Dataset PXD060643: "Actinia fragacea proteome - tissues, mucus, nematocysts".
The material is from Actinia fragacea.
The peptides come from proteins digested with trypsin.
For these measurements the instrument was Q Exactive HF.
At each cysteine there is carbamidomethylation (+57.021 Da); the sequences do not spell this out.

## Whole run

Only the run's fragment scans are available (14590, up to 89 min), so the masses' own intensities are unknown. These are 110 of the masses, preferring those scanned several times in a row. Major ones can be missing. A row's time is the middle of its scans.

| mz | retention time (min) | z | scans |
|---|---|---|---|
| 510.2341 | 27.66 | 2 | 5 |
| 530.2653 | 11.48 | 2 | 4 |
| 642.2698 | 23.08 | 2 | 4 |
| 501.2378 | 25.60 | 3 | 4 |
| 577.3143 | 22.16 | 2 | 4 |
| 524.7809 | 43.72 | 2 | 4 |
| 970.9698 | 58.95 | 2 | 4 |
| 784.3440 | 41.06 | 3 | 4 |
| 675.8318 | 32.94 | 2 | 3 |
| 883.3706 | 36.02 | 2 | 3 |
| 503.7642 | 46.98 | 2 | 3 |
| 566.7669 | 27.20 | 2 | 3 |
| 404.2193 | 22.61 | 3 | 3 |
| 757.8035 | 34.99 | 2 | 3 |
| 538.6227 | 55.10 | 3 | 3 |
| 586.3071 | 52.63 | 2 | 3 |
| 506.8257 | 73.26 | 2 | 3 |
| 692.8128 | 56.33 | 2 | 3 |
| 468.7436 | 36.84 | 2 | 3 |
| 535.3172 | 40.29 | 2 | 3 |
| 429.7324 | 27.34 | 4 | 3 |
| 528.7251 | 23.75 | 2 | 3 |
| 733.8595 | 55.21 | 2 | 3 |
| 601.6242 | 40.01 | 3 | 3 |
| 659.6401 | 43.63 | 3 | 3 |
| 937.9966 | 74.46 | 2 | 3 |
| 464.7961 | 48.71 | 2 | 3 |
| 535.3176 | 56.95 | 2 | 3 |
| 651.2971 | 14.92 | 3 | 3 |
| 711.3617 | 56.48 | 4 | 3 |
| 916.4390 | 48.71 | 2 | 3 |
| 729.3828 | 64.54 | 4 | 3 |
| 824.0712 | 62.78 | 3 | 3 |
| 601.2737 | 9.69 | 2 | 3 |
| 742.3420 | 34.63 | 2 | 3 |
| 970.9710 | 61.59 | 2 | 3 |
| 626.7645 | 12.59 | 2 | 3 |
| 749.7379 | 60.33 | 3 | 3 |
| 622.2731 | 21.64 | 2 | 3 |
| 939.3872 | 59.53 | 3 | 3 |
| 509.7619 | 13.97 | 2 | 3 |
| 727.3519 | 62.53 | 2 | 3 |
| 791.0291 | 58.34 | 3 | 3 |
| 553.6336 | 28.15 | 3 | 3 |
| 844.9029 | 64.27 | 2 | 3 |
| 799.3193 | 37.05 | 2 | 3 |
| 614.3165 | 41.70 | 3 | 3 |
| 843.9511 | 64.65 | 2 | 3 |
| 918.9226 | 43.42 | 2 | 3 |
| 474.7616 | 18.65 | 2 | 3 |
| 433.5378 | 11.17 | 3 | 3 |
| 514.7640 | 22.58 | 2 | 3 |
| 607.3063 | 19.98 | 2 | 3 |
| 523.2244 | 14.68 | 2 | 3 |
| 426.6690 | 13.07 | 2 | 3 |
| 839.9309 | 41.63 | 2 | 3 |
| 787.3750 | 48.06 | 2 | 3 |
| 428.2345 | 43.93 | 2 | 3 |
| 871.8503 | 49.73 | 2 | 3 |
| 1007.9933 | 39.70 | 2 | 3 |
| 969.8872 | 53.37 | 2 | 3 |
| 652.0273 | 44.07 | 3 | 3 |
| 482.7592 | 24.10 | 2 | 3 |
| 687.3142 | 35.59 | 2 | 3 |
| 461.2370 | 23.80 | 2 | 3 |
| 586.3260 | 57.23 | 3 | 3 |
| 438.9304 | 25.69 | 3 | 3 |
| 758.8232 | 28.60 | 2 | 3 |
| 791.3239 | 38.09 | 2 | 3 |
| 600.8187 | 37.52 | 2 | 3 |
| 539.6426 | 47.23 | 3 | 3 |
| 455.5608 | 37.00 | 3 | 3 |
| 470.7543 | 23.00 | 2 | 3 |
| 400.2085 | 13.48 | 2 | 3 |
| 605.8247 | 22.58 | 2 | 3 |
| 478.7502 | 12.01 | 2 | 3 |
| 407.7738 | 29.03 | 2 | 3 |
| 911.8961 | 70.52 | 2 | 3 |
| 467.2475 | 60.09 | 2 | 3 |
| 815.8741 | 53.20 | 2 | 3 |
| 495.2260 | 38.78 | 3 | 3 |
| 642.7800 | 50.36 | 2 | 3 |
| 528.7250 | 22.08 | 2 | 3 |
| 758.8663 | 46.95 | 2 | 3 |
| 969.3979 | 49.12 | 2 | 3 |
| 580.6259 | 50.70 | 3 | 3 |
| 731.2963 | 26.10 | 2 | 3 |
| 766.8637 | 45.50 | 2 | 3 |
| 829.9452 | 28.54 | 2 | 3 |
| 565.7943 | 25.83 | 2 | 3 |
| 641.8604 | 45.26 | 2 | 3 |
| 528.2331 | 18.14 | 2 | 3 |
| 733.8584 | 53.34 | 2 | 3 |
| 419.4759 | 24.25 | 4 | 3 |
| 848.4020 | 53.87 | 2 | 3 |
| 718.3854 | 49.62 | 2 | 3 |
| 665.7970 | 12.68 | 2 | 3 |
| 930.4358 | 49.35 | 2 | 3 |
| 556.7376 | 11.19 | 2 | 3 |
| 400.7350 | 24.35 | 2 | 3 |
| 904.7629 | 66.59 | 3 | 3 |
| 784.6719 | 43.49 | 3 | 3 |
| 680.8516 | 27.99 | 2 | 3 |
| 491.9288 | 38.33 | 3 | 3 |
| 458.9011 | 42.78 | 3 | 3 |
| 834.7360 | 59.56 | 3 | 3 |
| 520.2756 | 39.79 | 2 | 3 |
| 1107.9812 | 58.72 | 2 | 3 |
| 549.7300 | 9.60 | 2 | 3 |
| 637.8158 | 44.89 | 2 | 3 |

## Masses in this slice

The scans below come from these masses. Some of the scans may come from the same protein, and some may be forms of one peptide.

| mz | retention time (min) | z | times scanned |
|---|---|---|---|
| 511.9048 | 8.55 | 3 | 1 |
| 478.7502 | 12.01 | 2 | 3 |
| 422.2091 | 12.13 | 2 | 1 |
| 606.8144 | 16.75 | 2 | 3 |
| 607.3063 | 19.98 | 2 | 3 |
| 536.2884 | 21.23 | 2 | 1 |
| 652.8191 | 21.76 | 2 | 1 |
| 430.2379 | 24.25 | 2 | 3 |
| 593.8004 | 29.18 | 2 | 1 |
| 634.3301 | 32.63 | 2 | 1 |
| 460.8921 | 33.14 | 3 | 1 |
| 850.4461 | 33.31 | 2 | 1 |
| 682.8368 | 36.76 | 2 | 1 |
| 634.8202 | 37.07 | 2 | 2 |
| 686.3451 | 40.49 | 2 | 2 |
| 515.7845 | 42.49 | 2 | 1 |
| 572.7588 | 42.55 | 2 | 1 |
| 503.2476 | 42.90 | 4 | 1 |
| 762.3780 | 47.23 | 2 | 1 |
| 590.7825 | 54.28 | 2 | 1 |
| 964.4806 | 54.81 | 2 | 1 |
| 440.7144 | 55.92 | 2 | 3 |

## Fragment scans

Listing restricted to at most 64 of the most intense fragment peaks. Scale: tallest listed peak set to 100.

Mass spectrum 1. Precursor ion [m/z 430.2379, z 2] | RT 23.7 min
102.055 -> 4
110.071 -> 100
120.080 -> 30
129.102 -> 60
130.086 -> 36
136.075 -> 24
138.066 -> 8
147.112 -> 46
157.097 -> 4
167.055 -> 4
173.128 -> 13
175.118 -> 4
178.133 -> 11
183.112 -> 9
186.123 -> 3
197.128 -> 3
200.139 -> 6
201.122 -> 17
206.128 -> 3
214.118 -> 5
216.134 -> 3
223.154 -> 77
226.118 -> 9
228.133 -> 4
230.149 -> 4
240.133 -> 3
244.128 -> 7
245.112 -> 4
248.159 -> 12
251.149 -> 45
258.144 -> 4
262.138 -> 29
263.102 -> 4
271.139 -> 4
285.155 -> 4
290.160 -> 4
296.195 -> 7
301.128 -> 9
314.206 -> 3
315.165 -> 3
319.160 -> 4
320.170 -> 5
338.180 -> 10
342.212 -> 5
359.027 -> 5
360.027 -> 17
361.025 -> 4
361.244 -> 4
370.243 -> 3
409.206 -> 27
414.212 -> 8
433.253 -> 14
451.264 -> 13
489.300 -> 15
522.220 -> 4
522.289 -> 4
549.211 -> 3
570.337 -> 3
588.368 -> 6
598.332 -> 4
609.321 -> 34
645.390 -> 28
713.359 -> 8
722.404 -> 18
Ions assigned: none
Call: no reliable match

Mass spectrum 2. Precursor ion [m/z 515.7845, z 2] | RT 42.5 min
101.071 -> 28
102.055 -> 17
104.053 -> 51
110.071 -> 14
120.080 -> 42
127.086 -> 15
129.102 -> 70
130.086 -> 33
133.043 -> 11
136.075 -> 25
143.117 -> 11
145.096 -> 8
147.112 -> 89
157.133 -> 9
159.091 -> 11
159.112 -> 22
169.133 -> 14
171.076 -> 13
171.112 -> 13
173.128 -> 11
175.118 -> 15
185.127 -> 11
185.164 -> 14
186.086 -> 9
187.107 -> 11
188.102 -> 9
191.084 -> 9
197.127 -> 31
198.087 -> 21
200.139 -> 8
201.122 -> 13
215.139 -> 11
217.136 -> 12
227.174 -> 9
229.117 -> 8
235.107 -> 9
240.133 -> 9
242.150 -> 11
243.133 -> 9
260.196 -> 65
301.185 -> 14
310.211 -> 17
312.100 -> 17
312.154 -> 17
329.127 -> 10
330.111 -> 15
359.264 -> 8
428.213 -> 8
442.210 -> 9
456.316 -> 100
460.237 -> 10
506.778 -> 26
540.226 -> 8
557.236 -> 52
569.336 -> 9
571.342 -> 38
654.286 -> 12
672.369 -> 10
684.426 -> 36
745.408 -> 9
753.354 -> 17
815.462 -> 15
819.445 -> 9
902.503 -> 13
Ions assigned: 147.112 is y1 +K, 260.196 is y2 +L, 359.264 is y3 +V, 456.316 is y4 +P, 571.342 is y5 +D, 684.426 is y6 +L, 815.462 is y7 +M, 902.503 is y8 +S, 129.102 is y1-H2O, 130.086 is y1-NH3, 198.087 is b2-H2O, 329.127 is b3-H2O, 330.111 is b3-NH3, 442.210 is b4-H2O, 557.236 is b5-H2O, 654.286 is b6-H2O, 753.354 is b7-H2O, 101.071 is a1, 188.102 is a2, 506.778 is precursor-H2O^2+, 169.133 is int. PV-CO, 197.127 is int. PV, 201.122 is int. LD-CO, 229.117 is int. LD, 310.211 is int. PVL, 312.154 is int. DPV, 104.053 is imm M
Call: QSMLDPVLK
Assignment confidence: almost certain, 99%
Protein: Guanylate-binding protein 2-like (LOC116308679, A0A6P8JF70, Actinia tenebrosa)

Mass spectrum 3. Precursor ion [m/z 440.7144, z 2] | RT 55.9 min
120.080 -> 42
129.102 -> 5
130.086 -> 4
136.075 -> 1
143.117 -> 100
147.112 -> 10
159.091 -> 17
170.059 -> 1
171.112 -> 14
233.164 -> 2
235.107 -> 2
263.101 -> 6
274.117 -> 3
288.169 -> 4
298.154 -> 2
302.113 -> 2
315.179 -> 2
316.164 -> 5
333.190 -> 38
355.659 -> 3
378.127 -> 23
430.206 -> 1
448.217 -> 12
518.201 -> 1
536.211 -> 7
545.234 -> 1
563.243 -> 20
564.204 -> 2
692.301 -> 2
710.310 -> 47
Ions assigned: 147.112 is y1 +K, 333.190 is y2 +W, 448.217 is y3 +D, 563.243 is y4 +D, 710.310 is y5 +F, 355.659 is y5^2+, 171.112 is b2 +GL, 129.102 is y1-H2O, 130.086 is y1-NH3, 315.179 is y2-H2O, 316.164 is y2-NH3, 430.206 is y3-H2O, 545.234 is y4-H2O, 692.301 is y5-H2O, 143.117 is a2, 235.107 is int. FD-CO, 263.101 is int. FD, 274.117 is int. DW-CO, 302.113 is int. DW, 378.127 is int. FDD, 564.204 is int. FDDW, 120.080 is imm F, 159.091 is imm W
Call: GLFDDWK
Assignment confidence: almost certain, 99%
Protein: Lipoxygenase homology domain-containing protein 1-like (LOC116288379, A0A6P8HEM2, Actinia tenebrosa)

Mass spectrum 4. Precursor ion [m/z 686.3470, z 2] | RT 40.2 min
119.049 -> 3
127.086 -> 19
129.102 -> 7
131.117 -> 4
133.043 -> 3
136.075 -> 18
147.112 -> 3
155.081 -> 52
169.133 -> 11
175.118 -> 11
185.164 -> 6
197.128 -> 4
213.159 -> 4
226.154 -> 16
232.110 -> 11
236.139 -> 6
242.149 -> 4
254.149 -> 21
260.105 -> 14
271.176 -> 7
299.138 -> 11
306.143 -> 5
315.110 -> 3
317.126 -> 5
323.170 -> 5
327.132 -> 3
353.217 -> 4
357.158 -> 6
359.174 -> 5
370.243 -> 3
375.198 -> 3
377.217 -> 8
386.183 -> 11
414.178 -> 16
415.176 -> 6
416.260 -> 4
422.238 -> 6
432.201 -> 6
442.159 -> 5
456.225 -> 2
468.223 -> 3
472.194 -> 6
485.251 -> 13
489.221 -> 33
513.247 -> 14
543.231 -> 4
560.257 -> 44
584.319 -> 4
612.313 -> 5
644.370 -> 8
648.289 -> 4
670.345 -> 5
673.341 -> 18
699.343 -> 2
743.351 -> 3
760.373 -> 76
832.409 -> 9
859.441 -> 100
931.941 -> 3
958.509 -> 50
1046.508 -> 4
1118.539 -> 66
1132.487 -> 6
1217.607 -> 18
Ions assigned: 175.118 is y1 +R, 432.201 is y3 +PC, 489.221 is y4 +G, 560.257 is y5 +A, 673.341 is y6 +I, 760.373 is y7 +S, 859.441 is y8 +V, 958.509 is y9 +V, 1118.539 is y10 +C, 1217.607 is y11 +V, 155.081 is b2 +GP, 254.149 is b3 +V, 414.178 is b4 +C, 513.247 is b5 +V, 612.313 is b6 +V, 699.343 is b7 +S, 415.176 is y3-NH3, 472.194 is y4-NH3, 543.231 is y5-NH3, 743.351 is y7-NH3, 236.139 is b3-H2O, 127.086 is a2, 226.154 is a3, 386.183 is a4, 485.251 is a5, 584.319 is a6, 169.133 is int. PV-CO, 197.128 is int. PV, 232.110 is int. VC-CO, 242.149 is int. IAG, 260.105 is int. VC, 315.110 is int. GPC, 357.158 is int. PVC, 359.174 is int. VCV, 456.225 is int. PVCV, 133.043 is imm C(cam)
Call: GPVCVVSIAGPCR
Assignment confidence: almost certain, 99%
Protein: Guanylate-binding protein 2-like (LOC116308679, A0A6P8JF70, Actinia tenebrosa)

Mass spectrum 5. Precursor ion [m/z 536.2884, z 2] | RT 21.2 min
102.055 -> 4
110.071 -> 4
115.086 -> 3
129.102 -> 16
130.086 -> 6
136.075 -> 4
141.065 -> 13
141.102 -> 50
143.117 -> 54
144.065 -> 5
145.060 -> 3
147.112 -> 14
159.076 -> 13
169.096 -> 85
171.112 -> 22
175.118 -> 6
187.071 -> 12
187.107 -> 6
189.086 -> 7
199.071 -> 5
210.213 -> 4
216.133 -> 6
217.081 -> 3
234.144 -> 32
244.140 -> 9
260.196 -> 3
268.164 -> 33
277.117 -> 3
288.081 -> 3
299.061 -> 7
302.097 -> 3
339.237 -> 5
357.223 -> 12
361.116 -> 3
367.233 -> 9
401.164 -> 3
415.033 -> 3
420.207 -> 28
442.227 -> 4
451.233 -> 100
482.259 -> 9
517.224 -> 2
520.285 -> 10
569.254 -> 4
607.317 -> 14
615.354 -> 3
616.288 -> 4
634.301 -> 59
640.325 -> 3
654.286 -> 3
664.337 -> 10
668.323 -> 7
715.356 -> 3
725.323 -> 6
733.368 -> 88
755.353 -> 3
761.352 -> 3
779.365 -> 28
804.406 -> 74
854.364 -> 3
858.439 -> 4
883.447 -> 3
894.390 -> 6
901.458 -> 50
Ions assigned: 147.112 is y1 +K, 234.144 is y2 +S, 420.207 is y4 +GE, 634.301 is y6 +VD, 733.368 is y7 +V, 804.406 is y8 +A, 901.458 is y9 +P, 451.233 is y9^2+, 171.112 is b2 +AV, 268.164 is b3 +P, 129.102 is y1-H2O, 130.086 is y1-NH3, 216.133 is y2-H2O, 517.224 is y5-H2O, 616.288 is y6-H2O, 715.356 is y7-H2O, 883.447 is y9-H2O, 442.227 is y9-H2O^2+, 143.117 is a2, 141.102 is int. PA-CO, 159.076 is int. GE-CO, 169.096 is int. PA, 187.071 is int. GE, 189.086 is int. ES-CO, 199.071 is int. ES-H2O, 217.081 is int. ES, 302.097 is int. DGE, 367.233 is int. VPAV, 401.164 is int. VDGE, 482.259 is int. PAVVD, 102.055 is imm E
Call: AVPAVVDGESK
Assignment confidence: almost certain, 99%
Protein: Failed axon connections homolog (LOC116292858, A0A6P8HM51, Actinia tenebrosa)

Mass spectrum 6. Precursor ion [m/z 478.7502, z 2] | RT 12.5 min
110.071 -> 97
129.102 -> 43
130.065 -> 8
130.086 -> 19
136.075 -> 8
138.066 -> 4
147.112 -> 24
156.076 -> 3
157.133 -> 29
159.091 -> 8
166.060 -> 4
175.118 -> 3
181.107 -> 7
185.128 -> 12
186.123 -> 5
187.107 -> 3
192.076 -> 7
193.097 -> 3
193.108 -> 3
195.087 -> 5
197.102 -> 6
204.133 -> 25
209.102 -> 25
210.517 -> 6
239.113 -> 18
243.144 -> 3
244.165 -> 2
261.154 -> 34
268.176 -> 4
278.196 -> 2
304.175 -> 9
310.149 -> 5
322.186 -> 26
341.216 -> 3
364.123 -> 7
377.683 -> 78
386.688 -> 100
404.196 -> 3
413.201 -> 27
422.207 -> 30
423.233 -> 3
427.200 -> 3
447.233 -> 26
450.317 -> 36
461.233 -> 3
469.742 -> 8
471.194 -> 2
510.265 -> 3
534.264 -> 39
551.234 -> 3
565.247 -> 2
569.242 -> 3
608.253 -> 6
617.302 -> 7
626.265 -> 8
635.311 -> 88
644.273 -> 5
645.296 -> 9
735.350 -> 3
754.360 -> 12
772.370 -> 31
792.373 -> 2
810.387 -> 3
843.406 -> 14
Ions assigned: 147.112 is y1 +K, 204.133 is y2 +G, 261.154 is y3 +G, 447.233 is y4 +W, 534.264 is y5 +S, 635.311 is y6 +T, 772.370 is y7 +H, 386.688 is y7^2+, 843.406 is y8 +A, 422.207 is y8^2+, 185.128 is b2 +LA, 322.186 is b3 +H, 423.233 is b4 +T, 510.265 is b5 +S, 810.387 is b8 +WGG, 129.102 is y1-H2O, 130.086 is y1-NH3, 186.123 is y2-H2O, 187.107 is y2-NH3, 243.144 is y3-H2O, 617.302 is y6-H2O, 754.360 is y7-H2O, 377.683 is y7-H2O^2+, 413.201 is y8-H2O^2+, 304.175 is b3-H2O, 735.350 is b7-H2O, 792.373 is b8-H2O, 157.133 is a2, 469.742 is precursor-H2O^2+, 181.107 is int. AH-CO, 209.102 is int. AH, 239.113 is int. HT, 310.149 is int. AHT, 110.071 is imm H, 159.091 is imm W
Call: LAHTSWGGK
Assignment confidence: almost certain, 99%
Protein: Natterin-4-like (LOC116306141, A0A6P8IY19, Actinia tenebrosa)

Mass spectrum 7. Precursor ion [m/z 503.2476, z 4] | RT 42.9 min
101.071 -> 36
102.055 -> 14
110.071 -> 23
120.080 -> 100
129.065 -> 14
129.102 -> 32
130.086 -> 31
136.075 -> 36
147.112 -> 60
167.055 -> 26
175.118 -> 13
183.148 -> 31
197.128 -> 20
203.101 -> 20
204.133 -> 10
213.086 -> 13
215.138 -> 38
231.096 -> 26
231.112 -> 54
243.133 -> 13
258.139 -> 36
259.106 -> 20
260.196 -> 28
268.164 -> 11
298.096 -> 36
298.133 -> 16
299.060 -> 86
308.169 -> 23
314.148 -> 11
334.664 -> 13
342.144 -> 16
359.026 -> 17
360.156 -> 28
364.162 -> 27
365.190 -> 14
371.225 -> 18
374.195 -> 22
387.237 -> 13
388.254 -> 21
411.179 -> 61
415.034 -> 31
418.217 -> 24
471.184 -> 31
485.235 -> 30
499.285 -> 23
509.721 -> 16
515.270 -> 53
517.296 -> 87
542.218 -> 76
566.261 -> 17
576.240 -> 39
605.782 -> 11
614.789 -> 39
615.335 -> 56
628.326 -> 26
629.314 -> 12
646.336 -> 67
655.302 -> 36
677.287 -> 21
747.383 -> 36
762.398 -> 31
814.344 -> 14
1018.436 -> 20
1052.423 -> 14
Ions assigned: 175.118 is y1 +R, 418.217 is y3 +GW, 515.270 is y4 +P, 258.139 is y4^2+, 629.314 is y5 +N, 102.055 is a1, 110.071 is imm H, 136.075 is imm Y
Call: EHYRSSYEILTNPGWR selected as M+2
Assignment confidence: highly likely, 85%
Alternative assignments: anything else (less likely, 15%)
Protein: Natterin-4-like (LOC116306141, A0A6P8IY19, Actinia tenebrosa)

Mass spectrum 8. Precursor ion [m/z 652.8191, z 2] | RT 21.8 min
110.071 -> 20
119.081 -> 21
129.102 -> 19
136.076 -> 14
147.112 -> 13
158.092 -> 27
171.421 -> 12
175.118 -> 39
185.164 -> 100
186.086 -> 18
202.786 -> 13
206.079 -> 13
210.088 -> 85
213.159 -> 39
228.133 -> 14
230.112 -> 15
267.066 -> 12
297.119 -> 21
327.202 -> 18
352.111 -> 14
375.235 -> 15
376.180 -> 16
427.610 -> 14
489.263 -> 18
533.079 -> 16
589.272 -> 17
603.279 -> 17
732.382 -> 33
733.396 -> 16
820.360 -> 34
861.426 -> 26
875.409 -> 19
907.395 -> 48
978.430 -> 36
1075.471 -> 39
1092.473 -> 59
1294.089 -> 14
Ions assigned: 147.112 is y1 +K, 376.180 is y3 +ND, 489.263 is y4 +L, 820.360 is y7 +SED, 907.395 is y8 +S, 978.430 is y9 +A, 1092.473 is y10 +N, 603.279 is y11^2+ +L, 213.159 is b2 +VL, 327.202 is b3 +N, 129.102 is y1-H2O, 185.164 is a2, 158.092 is int. NA-CO, 186.086 is int. NA, 228.133 is int. LN
Call: VLNASSEDLNDK
Assignment confidence: almost certain, 99%
Protein: Guanylate-binding protein 2-like (LOC116308679, A0A6P8JF70, Actinia tenebrosa)

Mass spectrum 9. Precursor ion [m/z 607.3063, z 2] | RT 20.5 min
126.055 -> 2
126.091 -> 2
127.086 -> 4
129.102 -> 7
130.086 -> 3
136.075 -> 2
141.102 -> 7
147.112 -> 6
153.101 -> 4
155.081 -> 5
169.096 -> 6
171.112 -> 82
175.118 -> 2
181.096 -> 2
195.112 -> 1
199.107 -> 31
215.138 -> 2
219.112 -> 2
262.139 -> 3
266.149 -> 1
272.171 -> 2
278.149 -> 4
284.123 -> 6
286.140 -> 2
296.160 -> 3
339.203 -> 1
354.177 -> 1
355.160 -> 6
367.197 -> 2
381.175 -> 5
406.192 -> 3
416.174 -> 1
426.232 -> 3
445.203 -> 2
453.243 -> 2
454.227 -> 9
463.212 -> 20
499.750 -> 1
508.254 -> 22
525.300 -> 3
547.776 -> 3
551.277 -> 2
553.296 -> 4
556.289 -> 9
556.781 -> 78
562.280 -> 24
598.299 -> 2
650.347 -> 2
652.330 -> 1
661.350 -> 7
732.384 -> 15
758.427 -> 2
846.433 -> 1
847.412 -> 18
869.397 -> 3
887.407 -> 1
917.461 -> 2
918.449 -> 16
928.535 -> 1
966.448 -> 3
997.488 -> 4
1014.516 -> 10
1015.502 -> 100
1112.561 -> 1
Ions assigned: 147.112 is y1 +K, 262.139 is y2 +D, 406.192 is y4 +GS, 463.212 is y5 +G, 562.280 is y6 +V, 661.350 is y7 +V, 732.384 is y8 +A, 847.412 is y9 +N[Deamidated], 918.449 is y10 +A, 1015.502 is y11 +P, 508.254 is y11^2+, 1112.561 is y12 +P, 556.781 is y12^2+, 199.107 is b2 +TP, 296.160 is b3 +P, 367.197 is b4 +A, 652.330 is b7 +N[Deamidated]AV, 129.102 is y1-H2O, 130.086 is y1-NH3, 445.203 is y5-H2O, 997.488 is y11-H2O, 547.776 is y12-H2O^2+, 181.096 is b2-H2O, 278.149 is b3-H2O, 171.112 is a2, 339.203 is a4, 598.299 is precursor-H2O^2+, 141.102 is int. PA-CO, 169.096 is int. PA, 195.112 is int. PP, 266.149 is int. PPA, 284.123 is int. PAN[Deamidated], 286.140 is int. N[Deamidated]AV, 355.160 is int. PAN[Deamidated]A, 381.175 is int. PPAN[Deamidated], 454.227 is int. PAN[Deamidated]AV, 551.277 is int. PPAN[Deamidated]AV, 553.296 is int. PAN[Deamidated]AVV
Call: TPPAN[Deamidated]AVVGGSDK
Assignment confidence: almost certain, 99%
Protein: Natterin-4-like (LOC116306141, A0A6P8IY19, Actinia tenebrosa)

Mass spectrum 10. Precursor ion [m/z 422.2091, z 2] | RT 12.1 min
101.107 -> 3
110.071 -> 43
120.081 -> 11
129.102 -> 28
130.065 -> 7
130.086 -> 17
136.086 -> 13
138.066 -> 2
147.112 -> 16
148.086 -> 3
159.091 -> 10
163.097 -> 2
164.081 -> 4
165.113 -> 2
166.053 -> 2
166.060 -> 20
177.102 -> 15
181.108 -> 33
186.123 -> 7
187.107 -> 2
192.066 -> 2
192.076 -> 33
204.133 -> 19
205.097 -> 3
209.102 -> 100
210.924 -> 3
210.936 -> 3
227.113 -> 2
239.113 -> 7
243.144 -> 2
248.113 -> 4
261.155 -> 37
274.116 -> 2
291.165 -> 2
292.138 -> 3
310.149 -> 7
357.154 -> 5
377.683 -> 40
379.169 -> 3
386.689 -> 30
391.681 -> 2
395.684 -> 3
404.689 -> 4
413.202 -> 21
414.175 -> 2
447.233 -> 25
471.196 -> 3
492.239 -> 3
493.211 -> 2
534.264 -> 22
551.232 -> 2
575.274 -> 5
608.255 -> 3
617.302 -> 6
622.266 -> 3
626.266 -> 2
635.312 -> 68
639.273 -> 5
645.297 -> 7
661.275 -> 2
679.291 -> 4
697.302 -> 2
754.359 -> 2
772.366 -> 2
Relative to scan 6, this peptide measures about 113.08 Da lighter. Recurring here: scan 6's y1, y2, y3, y4, y5, y6, y7 and y7^2+. Moved by the same mass: scan 6's b3 to 209.102 (b2 here), b4 to 310.149 (b3 here), b8 to 697.302 (b7 here).
Ions assigned: 147.112 is y1 +K, 204.133 is y2 +G, 261.155 is y3 +G, 447.233 is y4 +W, 534.264 is y5 +S, 635.312 is y6 +T, 772.366 is y7 +H, 386.689 is y7^2+, 209.102 is b2 +AH, 310.149 is b3 +T, 697.302 is b7, 129.102 is y1-H2O, 130.086 is y1-NH3, 186.123 is y2-H2O, 187.107 is y2-NH3, 243.144 is y3-H2O, 617.302 is y6-H2O, 754.359 is y7-H2O, 377.683 is y7-H2O^2+, 379.169 is b4-H2O, 622.266 is b6-H2O, 679.291 is b7-H2O, 181.108 is a2, 413.202 is precursor-H2O^2+, 239.113 is int. HT, 274.116 is int. SW, 101.107 is imm K, 110.071 is imm H, 159.091 is imm W
Call: AHTSWGGK
Assignment confidence: almost certain, 99%
Protein: Natterin-4-like (LOC116306141, A0A6P8IY19, Actinia tenebrosa)

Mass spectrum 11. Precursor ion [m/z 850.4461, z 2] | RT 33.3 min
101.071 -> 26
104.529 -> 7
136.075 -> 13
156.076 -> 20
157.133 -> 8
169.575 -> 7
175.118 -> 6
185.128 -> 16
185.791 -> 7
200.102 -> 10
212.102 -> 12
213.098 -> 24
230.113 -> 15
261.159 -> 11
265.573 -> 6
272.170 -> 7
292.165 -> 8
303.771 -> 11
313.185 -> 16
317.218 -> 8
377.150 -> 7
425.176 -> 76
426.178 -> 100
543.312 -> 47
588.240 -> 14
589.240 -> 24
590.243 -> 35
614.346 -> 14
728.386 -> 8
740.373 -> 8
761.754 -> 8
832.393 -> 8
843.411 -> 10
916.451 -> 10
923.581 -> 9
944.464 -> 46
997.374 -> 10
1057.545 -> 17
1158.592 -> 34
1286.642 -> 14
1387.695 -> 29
Ions assigned: 317.218 is y3 +GIK, 543.312 is y5 +PE, 614.346 is y6 +A, 728.386 is y7 +N, 843.411 is y8 +D, 944.464 is y9 +T, 1057.545 is y10 +I, 1158.592 is y11 +T, 1286.642 is y12 +Q, 1387.695 is y13 +T, 185.128 is b2 +IA, 313.185 is b3 +Q, 157.133 is a2, 101.071 is imm Q
Call: IAQTQTITDNAPEGIK
Assignment confidence: almost certain, 99%
Protein: Integrin beta (LOC116296725, A0A6P8I7I9, Actinia tenebrosa)

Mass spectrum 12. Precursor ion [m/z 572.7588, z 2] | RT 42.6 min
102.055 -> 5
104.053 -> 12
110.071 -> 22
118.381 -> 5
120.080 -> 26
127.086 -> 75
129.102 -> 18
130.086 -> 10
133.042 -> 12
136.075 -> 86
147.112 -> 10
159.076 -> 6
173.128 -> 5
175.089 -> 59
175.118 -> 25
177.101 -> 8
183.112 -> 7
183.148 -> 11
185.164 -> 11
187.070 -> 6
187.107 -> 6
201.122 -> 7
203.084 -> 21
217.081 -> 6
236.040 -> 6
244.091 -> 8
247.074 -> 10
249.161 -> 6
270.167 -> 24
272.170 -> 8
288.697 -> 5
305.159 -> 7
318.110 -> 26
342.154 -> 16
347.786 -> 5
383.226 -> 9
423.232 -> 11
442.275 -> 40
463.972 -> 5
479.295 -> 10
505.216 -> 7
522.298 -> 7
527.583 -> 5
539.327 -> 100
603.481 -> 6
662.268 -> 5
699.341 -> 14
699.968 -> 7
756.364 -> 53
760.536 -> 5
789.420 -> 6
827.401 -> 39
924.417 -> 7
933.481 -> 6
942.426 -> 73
Ions assigned: 175.118 is y1 +R, 423.232 is y3 +TF, 699.341 is y5 +FE, 756.364 is y6 +G, 827.401 is y7 +A, 942.426 is y8 +D, 203.084 is b2 +AM, 318.110 is b3 +D, 305.159 is y2-NH3, 924.417 is y8-H2O, 175.089 is a2, 244.091 is int. DAG, 102.055 is imm E, 104.053 is imm M, 120.080 is imm F
Call: AMDAGFETFR
Assignment confidence: almost certain, 99%
Protein: Guanylate-binding protein 2-like (LOC116308679, A0A6P8JF70, Actinia tenebrosa)

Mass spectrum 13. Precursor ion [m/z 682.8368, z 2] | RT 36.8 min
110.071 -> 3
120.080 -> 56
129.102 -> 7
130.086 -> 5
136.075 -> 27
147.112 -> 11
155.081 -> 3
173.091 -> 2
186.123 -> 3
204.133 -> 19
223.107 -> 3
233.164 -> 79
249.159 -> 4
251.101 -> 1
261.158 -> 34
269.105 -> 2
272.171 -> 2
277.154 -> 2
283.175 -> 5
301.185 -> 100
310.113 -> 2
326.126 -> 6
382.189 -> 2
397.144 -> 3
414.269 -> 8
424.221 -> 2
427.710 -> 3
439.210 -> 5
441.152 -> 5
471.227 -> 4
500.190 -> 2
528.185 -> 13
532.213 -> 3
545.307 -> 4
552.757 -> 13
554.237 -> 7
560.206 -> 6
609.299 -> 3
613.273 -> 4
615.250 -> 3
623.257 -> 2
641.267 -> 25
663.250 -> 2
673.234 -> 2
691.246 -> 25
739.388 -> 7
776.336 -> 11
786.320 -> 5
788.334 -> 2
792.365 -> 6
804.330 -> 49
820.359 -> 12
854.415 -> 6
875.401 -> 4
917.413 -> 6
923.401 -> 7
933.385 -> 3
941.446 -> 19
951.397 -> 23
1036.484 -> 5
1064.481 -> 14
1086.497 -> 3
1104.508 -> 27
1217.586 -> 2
Ions assigned: 147.112 is y1 +K, 204.133 is y2 +G, 301.185 is y3 +P, 414.269 is y4 +I, 545.307 is y5 +M, 739.388 is y7 +GH, 854.415 is y8 +D, 427.710 is y8^2+, 941.446 is y9 +S, 471.227 is y9^2+, 1104.508 is y10 +Y, 552.757 is y10^2+, 1217.586 is y11 +L, 609.299 is y11^2+, 261.158 is b2 +FL, 424.221 is b3 +Y, 820.359 is b7, 951.397 is b8 +M, 1064.481 is b9 +I, 129.102 is y1-H2O, 130.086 is y1-NH3, 186.123 is y2-H2O, 283.175 is y3-H2O, 1086.497 is y10-H2O, 933.385 is b8-H2O, 233.164 is a2, 792.365 is a7, 923.401 is a8, 1036.484 is a9, 155.081 is int. PG, 223.107 is int. YS-CO, 249.159 is int. LY-CO, 251.101 is int. YS, 269.105 is int. HM, 277.154 is int. LY, 310.113 is int. DGH, 326.126 is int. GHM, 382.189 is int. HMI, 397.144 is int. SDGH, 439.210 is int. GHMI, 441.152 is int. DGHM, 110.071 is imm H, 120.080 is imm F, 136.075 is imm Y
Call: FLYSDGHMIPGK
Assignment confidence: almost certain, 99%
Protein: Natterin-4-like (LOC116306141, A0A6P8IY19, Actinia tenebrosa)

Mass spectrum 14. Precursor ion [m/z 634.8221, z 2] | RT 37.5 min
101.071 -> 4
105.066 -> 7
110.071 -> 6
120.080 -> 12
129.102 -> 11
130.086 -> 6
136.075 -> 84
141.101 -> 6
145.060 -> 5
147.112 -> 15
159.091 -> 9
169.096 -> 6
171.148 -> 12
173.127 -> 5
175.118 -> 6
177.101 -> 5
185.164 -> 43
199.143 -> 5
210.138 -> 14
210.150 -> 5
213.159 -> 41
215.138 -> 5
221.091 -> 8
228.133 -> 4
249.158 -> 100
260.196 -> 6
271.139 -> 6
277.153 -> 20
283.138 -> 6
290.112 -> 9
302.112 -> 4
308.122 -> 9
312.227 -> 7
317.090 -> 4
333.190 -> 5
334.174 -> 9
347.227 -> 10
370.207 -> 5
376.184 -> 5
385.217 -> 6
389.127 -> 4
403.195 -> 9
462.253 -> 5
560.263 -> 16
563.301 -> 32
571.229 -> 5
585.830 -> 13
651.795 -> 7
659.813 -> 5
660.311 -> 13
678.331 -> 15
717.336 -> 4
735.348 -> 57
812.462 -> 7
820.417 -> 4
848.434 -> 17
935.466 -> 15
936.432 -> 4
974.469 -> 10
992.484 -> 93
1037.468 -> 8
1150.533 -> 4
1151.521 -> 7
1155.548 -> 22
Ions assigned: 147.112 is y1 +K, 260.196 is y2 +I, 347.227 is y3 +S, 462.253 is y4 +D, 563.301 is y5 +T, 678.331 is y6 +N[Deamidated], 735.348 is y7 +G, 848.434 is y8 +L, 935.466 is y9 +S, 992.484 is y10 +G, 1155.548 is y11 +Y, 277.153 is b2 +IY, 334.174 is b3 +G, 129.102 is y1-H2O, 130.086 is y1-NH3, 660.311 is y6-H2O, 717.336 is y7-H2O, 974.469 is y10-H2O, 403.195 is b4-H2O, 249.158 is a2, 145.060 is int. GS, 221.091 is int. YG, 290.112 is int. YGS-H2O, 308.122 is int. YGS, 389.127 is int. GN[Deamidated]TD, 136.075 is imm Y
Call: IYGSLGN[Deamidated]TDSIK
Assignment confidence: almost certain, 99%
Protein: Lipoxygenase homology domain-containing protein 1-like (LOC116288379, A0A6P8HEM2, Actinia tenebrosa)

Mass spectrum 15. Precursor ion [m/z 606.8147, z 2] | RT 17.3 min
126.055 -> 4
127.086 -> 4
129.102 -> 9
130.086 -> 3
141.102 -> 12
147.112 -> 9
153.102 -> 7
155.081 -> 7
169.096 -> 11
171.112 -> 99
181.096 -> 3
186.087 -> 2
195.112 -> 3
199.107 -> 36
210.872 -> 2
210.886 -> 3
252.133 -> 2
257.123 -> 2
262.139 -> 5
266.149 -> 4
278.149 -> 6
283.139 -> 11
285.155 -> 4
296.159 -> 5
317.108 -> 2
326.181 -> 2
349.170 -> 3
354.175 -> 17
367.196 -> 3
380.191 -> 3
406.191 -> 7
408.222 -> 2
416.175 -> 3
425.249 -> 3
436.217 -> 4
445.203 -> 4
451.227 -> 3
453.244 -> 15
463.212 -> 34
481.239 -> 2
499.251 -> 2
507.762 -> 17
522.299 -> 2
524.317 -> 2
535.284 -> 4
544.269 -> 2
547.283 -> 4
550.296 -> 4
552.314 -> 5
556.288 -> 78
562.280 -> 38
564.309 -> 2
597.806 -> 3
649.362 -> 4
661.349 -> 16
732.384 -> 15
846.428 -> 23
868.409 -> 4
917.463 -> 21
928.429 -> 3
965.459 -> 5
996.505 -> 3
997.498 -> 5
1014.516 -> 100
Compared with scan 9, this peptide measures about 0.98 Da lighter. Recurring here: that scan's b4, y1, y2, y4, y5, y6, y7 and y8. Moved by the same mass, divided by the ion's charge: scan 9's y9 to 846.428, y10 to 917.463, y11 to 1014.516, y11^2+ to 507.762, y12^2+ to 556.288.
Ions assigned: 147.112 is y1 +K, 262.139 is y2 +D, 349.170 is y3 +S, 406.191 is y4 +G, 463.212 is y5 +G, 562.280 is y6 +V, 661.349 is y7 +V, 732.384 is y8 +A, 846.428 is y9 +N, 917.463 is y10 +A, 1014.516 is y11 +P, 507.762 is y11^2+, 556.288 is y12^2+ +P, 199.107 is b2 +TP, 296.159 is b3 +P, 367.196 is b4 +A, 481.239 is b5 +N, 129.102 is y1-H2O, 130.086 is y1-NH3, 445.203 is y5-H2O, 544.269 is y6-H2O, 996.505 is y11-H2O, 997.498 is y11-NH3, 499.251 is y11-NH3^2+, 547.283 is y12-H2O^2+, 181.096 is b2-H2O, 278.149 is b3-H2O, 171.112 is a2, 453.244 is a5, 597.806 is precursor-H2O^2+, 141.102 is int. PA-CO, 169.096 is int. PA, 186.087 is int. AN, 195.112 is int. PP, 257.123 is int. ANA, 266.149 is int. PPA, 283.139 is int. PAN, 285.155 is int. NAV, 317.108 is int. GGSD, 354.175 is int. PANA, 380.191 is int. PPAN, 451.227 is int. PPANA, 550.296 is int. PPANAV, 552.314 is int. PANAVV
Call: TPPANAVVGGSDK
Assignment confidence: almost certain, 99%
Protein: Natterin-4-like (LOC116306141, A0A6P8IY19, Actinia tenebrosa)

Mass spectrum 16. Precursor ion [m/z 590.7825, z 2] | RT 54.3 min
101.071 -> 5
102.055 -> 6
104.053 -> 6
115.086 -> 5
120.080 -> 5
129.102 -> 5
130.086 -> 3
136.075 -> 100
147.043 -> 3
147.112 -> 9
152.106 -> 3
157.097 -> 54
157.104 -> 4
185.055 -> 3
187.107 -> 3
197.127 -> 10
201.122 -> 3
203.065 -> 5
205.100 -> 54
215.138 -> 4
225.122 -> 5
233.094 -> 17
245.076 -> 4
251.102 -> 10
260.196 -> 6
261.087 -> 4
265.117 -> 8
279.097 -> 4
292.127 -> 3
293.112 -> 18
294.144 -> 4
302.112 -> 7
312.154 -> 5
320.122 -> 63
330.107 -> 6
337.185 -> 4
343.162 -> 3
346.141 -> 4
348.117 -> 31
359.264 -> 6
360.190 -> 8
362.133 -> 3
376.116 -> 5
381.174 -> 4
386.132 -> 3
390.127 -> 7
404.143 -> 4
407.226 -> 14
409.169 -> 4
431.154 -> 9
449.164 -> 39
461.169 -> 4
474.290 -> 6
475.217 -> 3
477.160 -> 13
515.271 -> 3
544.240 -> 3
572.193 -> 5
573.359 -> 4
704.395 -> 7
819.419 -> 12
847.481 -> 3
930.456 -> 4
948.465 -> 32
Ions assigned: 147.112 is y1 +K, 260.196 is y2 +L, 359.264 is y3 +V, 474.290 is y4 +D, 573.359 is y5 +V, 704.395 is y6 +M, 819.419 is y7 +D, 948.465 is y8 +E, 233.094 is b2 +TM, 362.133 is b3 +E, 477.160 is b4 +D, 129.102 is y1-H2O, 130.086 is y1-NH3, 930.456 is y8-H2O, 205.100 is a2, 449.164 is a4, 346.141 is int. DMV, 376.116 is int. MED, 461.169 is int. DMVD, 102.055 is imm E, 104.053 is imm M
Call: TMEDMVDVLK
Assignment confidence: almost certain, 99%
Protein: Guanylate-binding protein 2-like (LOC116308679, A0A6P8JF70, Actinia tenebrosa)

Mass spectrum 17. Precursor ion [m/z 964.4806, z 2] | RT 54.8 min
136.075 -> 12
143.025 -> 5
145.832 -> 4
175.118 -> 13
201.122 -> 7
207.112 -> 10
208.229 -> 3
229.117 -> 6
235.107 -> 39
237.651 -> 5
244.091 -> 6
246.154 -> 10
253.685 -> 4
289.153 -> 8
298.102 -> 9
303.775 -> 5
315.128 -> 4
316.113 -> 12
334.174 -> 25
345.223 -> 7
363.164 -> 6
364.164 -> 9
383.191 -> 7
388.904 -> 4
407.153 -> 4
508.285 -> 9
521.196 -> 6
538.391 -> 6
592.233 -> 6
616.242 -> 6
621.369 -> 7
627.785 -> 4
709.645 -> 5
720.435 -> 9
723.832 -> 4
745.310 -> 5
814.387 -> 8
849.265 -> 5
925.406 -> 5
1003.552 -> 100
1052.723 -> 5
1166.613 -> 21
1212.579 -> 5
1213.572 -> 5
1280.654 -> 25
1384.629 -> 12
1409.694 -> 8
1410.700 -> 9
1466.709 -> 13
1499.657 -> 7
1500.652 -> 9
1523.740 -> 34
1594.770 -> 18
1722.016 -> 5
Ions assigned: 175.118 is y1 +R, 246.154 is y2 +A, 345.223 is y3 +V, 508.285 is y4 +Y, 621.369 is y5 +L, 720.435 is y6 +V, 1003.552 is y9 +PGE, 1166.613 is y10 +Y, 1280.654 is y11 +N, 1409.694 is y12 +E, 1466.709 is y13 +G, 1523.740 is y14 +G, 1594.770 is y15 +A, 235.107 is b2 +YA, 334.174 is b3 +V, 925.406 is b9, 745.310 is b8-NH3, 207.112 is a2, 201.122 is int. EV-CO, 229.117 is int. EV, 244.091 is int. EN, 315.128 is int. AGGE, 383.191 is int. PGEV, 407.153 is int. ENY, 136.075 is imm Y, 1410.700 is y12 isotope
Call: YAVAGGENYPGEVLYVAR
Assignment confidence: almost certain, 99%
Protein: Natterin-4-like (LOC116306141, A0A6P8IY19, Actinia tenebrosa)

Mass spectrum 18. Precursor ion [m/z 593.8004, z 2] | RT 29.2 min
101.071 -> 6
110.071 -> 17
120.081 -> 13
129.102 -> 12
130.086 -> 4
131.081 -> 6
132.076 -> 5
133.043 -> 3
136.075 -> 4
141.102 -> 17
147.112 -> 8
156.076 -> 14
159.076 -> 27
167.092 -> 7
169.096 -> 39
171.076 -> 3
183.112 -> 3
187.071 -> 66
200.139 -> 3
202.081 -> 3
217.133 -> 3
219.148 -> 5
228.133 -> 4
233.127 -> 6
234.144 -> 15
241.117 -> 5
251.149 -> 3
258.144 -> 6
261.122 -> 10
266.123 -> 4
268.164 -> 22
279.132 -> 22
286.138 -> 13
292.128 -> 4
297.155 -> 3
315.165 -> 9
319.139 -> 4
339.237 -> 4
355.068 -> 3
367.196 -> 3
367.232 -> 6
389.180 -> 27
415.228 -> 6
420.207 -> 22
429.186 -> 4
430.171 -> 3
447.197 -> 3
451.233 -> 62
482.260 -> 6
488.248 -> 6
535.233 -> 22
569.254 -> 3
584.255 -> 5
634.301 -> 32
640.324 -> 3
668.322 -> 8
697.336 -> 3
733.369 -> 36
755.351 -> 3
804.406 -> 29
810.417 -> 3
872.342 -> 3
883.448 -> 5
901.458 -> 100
Relative to scan 5, the neutral mass is about 115.02 Da heavier. The peaks in common include that scan's y1, y2, y4, y6, y7, y8, y9 and y9^2+. Shifted by that mass: that scan's b2 to 286.138 (b3 here).
Ions assigned: 147.112 is y1 +K, 234.144 is y2 +S, 420.207 is y4 +GE, 535.233 is y5 +D, 634.301 is y6 +V, 733.369 is y7 +V, 804.406 is y8 +A, 901.458 is y9 +P, 451.233 is y9^2+, 187.071 is b2 +DA, 286.138 is b3 +V, 129.102 is y1-H2O, 130.086 is y1-NH3, 883.448 is y9-H2O, 159.076 is a2, 258.144 is a3, 141.102 is int. PA-CO, 169.096 is int. PA, 268.164 is int. AVP, 367.232 is int. VPAV, 482.260 is int. PAVVD
Call: DAVPAVVDGESK
Assignment confidence: almost certain, 99%
Protein: Failed axon connections homolog (LOC116292858, A0A6P8HM51, Actinia tenebrosa)

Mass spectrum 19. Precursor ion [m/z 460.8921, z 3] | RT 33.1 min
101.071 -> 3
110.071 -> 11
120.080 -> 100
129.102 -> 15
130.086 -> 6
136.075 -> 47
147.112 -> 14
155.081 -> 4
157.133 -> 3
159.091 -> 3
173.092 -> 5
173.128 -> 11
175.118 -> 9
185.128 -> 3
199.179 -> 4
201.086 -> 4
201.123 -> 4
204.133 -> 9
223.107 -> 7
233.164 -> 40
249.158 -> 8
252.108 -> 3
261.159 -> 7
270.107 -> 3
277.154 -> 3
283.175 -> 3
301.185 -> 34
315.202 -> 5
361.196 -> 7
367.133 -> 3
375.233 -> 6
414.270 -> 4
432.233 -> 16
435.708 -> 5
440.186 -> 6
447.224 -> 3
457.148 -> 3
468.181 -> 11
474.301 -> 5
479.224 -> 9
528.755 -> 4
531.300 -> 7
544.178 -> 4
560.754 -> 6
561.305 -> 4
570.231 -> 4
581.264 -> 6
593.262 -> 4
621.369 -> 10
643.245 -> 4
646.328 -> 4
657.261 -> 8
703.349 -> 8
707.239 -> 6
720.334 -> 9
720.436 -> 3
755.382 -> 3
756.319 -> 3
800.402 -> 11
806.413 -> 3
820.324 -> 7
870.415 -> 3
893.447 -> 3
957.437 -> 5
Relative to scan 13, the neutral mass is about 16.00 Da heavier. The peaks in common include scan 13's b2, y1, y2, y3 and y4. Shifted by that mass, divided by the ion's charge: scan 13's y5 to 561.305, y7 to 755.382, y8 to 870.415, y8^2+ to 435.708, y9 to 957.437.
Ions assigned: 147.112 is y1 +K, 204.133 is y2 +G, 301.185 is y3 +P, 414.270 is y4 +I, 561.305 is y5 +M[Oxidation], 755.382 is y7 +GH, 870.415 is y8 +D, 435.708 is y8^2+, 957.437 is y9 +S, 479.224 is y9^2+, 560.754 is y10^2+ +Y, 261.159 is b2 +FL, 129.102 is y1-H2O, 130.086 is y1-NH3, 283.175 is y3-H2O, 806.413 is y8-CH4SO, 893.447 is y9-CH4SO, 447.224 is y9-CH4SO^2+, 528.755 is y10-CH4SO^2+, 233.164 is a2, 155.081 is int. PG, 249.158 is int. LY-CO, 277.154 is int. LY, 457.148 is int. DGHM[Oxidation], 110.071 is imm H, 120.080 is imm F, 136.075 is imm Y
Call: FLYSDGHM[Oxidation]IPGK
Assignment confidence: almost certain, 99%
Protein: Natterin-4-like (LOC116306141, A0A6P8IY19, Actinia tenebrosa)

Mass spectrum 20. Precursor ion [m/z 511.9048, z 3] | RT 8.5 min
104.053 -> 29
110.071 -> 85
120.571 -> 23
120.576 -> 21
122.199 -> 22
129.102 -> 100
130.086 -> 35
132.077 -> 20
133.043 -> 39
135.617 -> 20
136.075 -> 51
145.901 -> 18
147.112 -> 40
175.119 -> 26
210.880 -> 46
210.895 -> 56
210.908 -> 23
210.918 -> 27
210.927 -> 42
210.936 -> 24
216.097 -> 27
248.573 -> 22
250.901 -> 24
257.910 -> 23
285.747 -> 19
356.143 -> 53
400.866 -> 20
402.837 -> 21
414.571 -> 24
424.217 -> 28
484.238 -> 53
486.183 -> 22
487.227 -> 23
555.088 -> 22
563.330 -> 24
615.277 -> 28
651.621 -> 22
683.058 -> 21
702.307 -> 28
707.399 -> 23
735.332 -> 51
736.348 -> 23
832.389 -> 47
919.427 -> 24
Ions assigned: 147.112 is y1 +K, 424.217 is y3 +NY, 735.332 is y6 +SSH, 832.389 is y7 +P, 919.427 is y8 +S, 484.238 is b4, 615.277 is b5 +M, 702.307 is b6 +S, 129.102 is y1-H2O, 130.086 is y1-NH3, 356.143 is int. PEE, 104.053 is imm M, 110.071 is imm H, 136.075 is imm Y
Call: KPEEMSPSSHNYK
Assignment confidence: almost certain, 99%
Protein: Cysteine--tRNA ligase, cytoplasmic (LOC116294167, A0A6P8HY84, Actinia tenebrosa)

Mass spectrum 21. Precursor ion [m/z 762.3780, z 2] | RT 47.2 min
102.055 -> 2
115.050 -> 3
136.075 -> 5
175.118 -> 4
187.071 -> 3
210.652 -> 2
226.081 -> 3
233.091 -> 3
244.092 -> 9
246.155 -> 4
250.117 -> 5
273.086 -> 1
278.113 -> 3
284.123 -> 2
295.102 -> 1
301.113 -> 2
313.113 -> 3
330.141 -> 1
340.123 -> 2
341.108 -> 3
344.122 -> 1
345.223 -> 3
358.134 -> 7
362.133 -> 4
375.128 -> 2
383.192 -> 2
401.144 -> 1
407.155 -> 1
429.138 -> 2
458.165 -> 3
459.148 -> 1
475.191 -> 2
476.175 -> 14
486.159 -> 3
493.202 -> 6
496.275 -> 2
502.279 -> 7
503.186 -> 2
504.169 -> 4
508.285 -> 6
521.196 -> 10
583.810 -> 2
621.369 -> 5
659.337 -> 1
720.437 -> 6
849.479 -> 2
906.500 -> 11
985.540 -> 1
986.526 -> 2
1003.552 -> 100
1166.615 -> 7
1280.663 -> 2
Against scan 17, this peptide measures about 404.21 Da lighter. Shared peaks include scan 17's y2, y3, y4, y5, y6, y9, y10 and y11. Moved by the same mass: that scan's b9 to 521.196 (b5 here).
Ions assigned: 175.118 is y1 +R, 246.155 is y2 +A, 345.223 is y3 +V, 508.285 is y4 +Y, 621.369 is y5 +L, 720.437 is y6 +V, 849.479 is y7 +E, 906.500 is y8 +G, 1003.552 is y9 +P, 502.279 is y9^2+, 1166.615 is y10 +Y, 583.810 is y10^2+, 1280.663 is y11 +N, 115.050 is b2 +GG, 244.092 is b3 +E, 358.134 is b4 +N, 521.196 is b5 +Y, 985.540 is y9-H2O, 986.526 is y9-NH3, 226.081 is b3-H2O, 340.123 is b4-H2O, 341.108 is b4-NH3, 503.186 is b5-H2O, 504.169 is b5-NH3, 330.141 is a4, 493.202 is a5, 187.071 is int. GE, 250.117 is int. NY-CO, 278.113 is int. NY, 284.123 is int. PGE, 301.113 is int. GEN, 383.192 is int. PGEV, 407.155 is int. ENY, 496.275 is int. PGEVL, 659.337 is int. PGEVLY, 102.055 is imm E, 136.075 is imm Y
Call: GGENYPGEVLYVAR
Assignment confidence: almost certain, 99%
Protein: Natterin-4-like (LOC116306141, A0A6P8IY19, Actinia tenebrosa)

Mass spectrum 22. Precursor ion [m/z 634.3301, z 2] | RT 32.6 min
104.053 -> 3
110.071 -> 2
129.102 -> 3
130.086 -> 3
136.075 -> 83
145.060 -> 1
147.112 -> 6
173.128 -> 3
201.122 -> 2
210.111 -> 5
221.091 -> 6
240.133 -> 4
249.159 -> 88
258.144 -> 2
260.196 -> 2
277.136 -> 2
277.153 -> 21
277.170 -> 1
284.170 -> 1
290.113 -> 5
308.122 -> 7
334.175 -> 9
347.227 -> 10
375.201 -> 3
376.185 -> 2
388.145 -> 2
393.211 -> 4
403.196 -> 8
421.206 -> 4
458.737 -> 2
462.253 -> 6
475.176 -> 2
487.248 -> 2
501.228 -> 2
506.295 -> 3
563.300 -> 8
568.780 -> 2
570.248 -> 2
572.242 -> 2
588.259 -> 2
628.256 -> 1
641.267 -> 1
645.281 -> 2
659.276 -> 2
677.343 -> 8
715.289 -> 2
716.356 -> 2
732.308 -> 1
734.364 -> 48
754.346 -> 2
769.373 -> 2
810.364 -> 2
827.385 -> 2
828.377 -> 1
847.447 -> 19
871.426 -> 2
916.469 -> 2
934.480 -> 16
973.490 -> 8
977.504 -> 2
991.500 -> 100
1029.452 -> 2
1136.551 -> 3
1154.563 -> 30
Compared with scan 14, this peptide measures about 0.98 Da lighter. Recurring here: that scan's b2, b3, y1, y2, y3, y4 and y5. Moved by the same mass: that scan's y6 to 677.343, y7 to 734.364, y8 to 847.447, y9 to 934.480, y10 to 991.500.
Ions assigned: 147.112 is y1 +K, 260.196 is y2 +I, 347.227 is y3 +S, 462.253 is y4 +D, 563.300 is y5 +T, 677.343 is y6 +N, 734.364 is y7 +G, 847.447 is y8 +L, 934.480 is y9 +S, 991.500 is y10 +G, 1154.563 is y11 +Y, 277.153 is b2 +IY, 334.175 is b3 +G, 421.206 is b4 +S, 129.102 is y1-H2O, 130.086 is y1-NH3, 716.356 is y7-H2O, 916.469 is y9-H2O, 458.737 is y9-H2O^2+, 973.490 is y10-H2O, 487.248 is y10-H2O^2+, 1136.551 is y11-H2O, 568.780 is y11-H2O^2+, 403.196 is b4-H2O, 249.159 is a2, 393.211 is a4, 145.060 is int. GS, 173.128 is int. SL-CO, 201.122 is int. SL, 221.091 is int. YG, 240.133 is int. GSL-H2O, 258.144 is int. GSL, 290.113 is int. YGS-H2O, 308.122 is int. YGS, 388.145 is int. GNTD, 136.075 is imm Y
Call: IYGSLGNTDSIK
Assignment confidence: almost certain, 99%
Protein: Lipoxygenase homology domain-containing protein 1-like (LOC116288379, A0A6P8HEM2, Actinia tenebrosa)

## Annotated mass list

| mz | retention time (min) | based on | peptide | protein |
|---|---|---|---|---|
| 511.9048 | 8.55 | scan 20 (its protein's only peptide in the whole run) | KPEEMSPSSHNYK | Cysteine--tRNA ligase, cytoplasmic (A0A6P8HY84) (rests on one peptide) |
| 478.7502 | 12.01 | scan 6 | LAHTSWGGK | Natterin-4-like (A0A6P8IY19) |
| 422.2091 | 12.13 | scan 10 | AHTSWGGK | Natterin-4-like (A0A6P8IY19) |
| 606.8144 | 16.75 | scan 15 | TPPANAVVGGSDK | Natterin-4-like (A0A6P8IY19) |
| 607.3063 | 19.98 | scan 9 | TPPAN[Deamidated]AVVGGSDK | Natterin-4-like (A0A6P8IY19) |
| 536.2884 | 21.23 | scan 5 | AVPAVVDGESK | Failed axon connections homolog (A0A6P8HM51) |
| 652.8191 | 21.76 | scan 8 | VLNASSEDLNDK | Guanylate-binding protein 2-like (A0A6P8JF70) |
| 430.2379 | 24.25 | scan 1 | unlabelled | - |
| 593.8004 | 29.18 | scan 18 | DAVPAVVDGESK | Failed axon connections homolog (A0A6P8HM51) |
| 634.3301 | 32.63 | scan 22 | IYGSLGNTDSIK | Lipoxygenase homology domain-containing protein 1-like (A0A6P8HEM2) |
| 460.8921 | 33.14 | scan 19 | FLYSDGHM[Oxidation]IPGK | Natterin-4-like (A0A6P8IY19) |
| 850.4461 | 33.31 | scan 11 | IAQTQTITDNAPEGIK | Integrin beta (A0A6P8I7I9) |
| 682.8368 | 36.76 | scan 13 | FLYSDGHMIPGK | Natterin-4-like (A0A6P8IY19) |
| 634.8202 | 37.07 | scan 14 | IYGSLGN[Deamidated]TDSIK | Lipoxygenase homology domain-containing protein 1-like (A0A6P8HEM2) |
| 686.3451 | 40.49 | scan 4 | GPVCVVSIAGPCR | Guanylate-binding protein 2-like (A0A6P8JF70) |
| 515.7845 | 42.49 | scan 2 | QSMLDPVLK | Guanylate-binding protein 2-like (A0A6P8JF70) |
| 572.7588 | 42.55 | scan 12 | AMDAGFETFR | Guanylate-binding protein 2-like (A0A6P8JF70) |
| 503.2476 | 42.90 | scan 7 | EHYRSSYEILTNPGWR selected as M+2 | Natterin-4-like (A0A6P8IY19) |
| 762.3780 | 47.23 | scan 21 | GGENYPGEVLYVAR | Natterin-4-like (A0A6P8IY19) |
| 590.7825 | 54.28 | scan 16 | TMEDMVDVLK | Guanylate-binding protein 2-like (A0A6P8JF70) |
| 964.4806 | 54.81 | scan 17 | YAVAGGENYPGEVLYVAR | Natterin-4-like (A0A6P8IY19) |
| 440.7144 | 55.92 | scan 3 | GLFDDWK | Lipoxygenase homology domain-containing protein 1-like (A0A6P8HEM2) |

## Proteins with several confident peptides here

- Scans 2, 4, 8, 12 and 16: 5 peptides of Guanylate-binding protein 2-like (LOC116308679, A0A6P8JF70, Actinia tenebrosa). These scans cover residues 53-65, 222-233, 380-389, 439-447 and 604-613 of its 648 residues.
- Scans 3, 14 and 22: 2 peptides of Lipoxygenase homology domain-containing protein 1-like (LOC116288379, A0A6P8HEM2, Actinia tenebrosa). These scans cover residues 53-64 and 102-108 of its 142 residues.
- Scans 5 and 18: 2 peptides of Failed axon connections homolog (LOC116292858, A0A6P8HM51, Actinia tenebrosa). These scans cover residues 44-55 of its 402 residues.
- Scans 6, 7, 9, 10, 13, 15, 17, 19 and 21: 7 peptides of Natterin-4-like (LOC116306141, A0A6P8IY19, Actinia tenebrosa). These scans cover residues 40-57, 75-99, 111-123 and 132-143 of its 204 residues.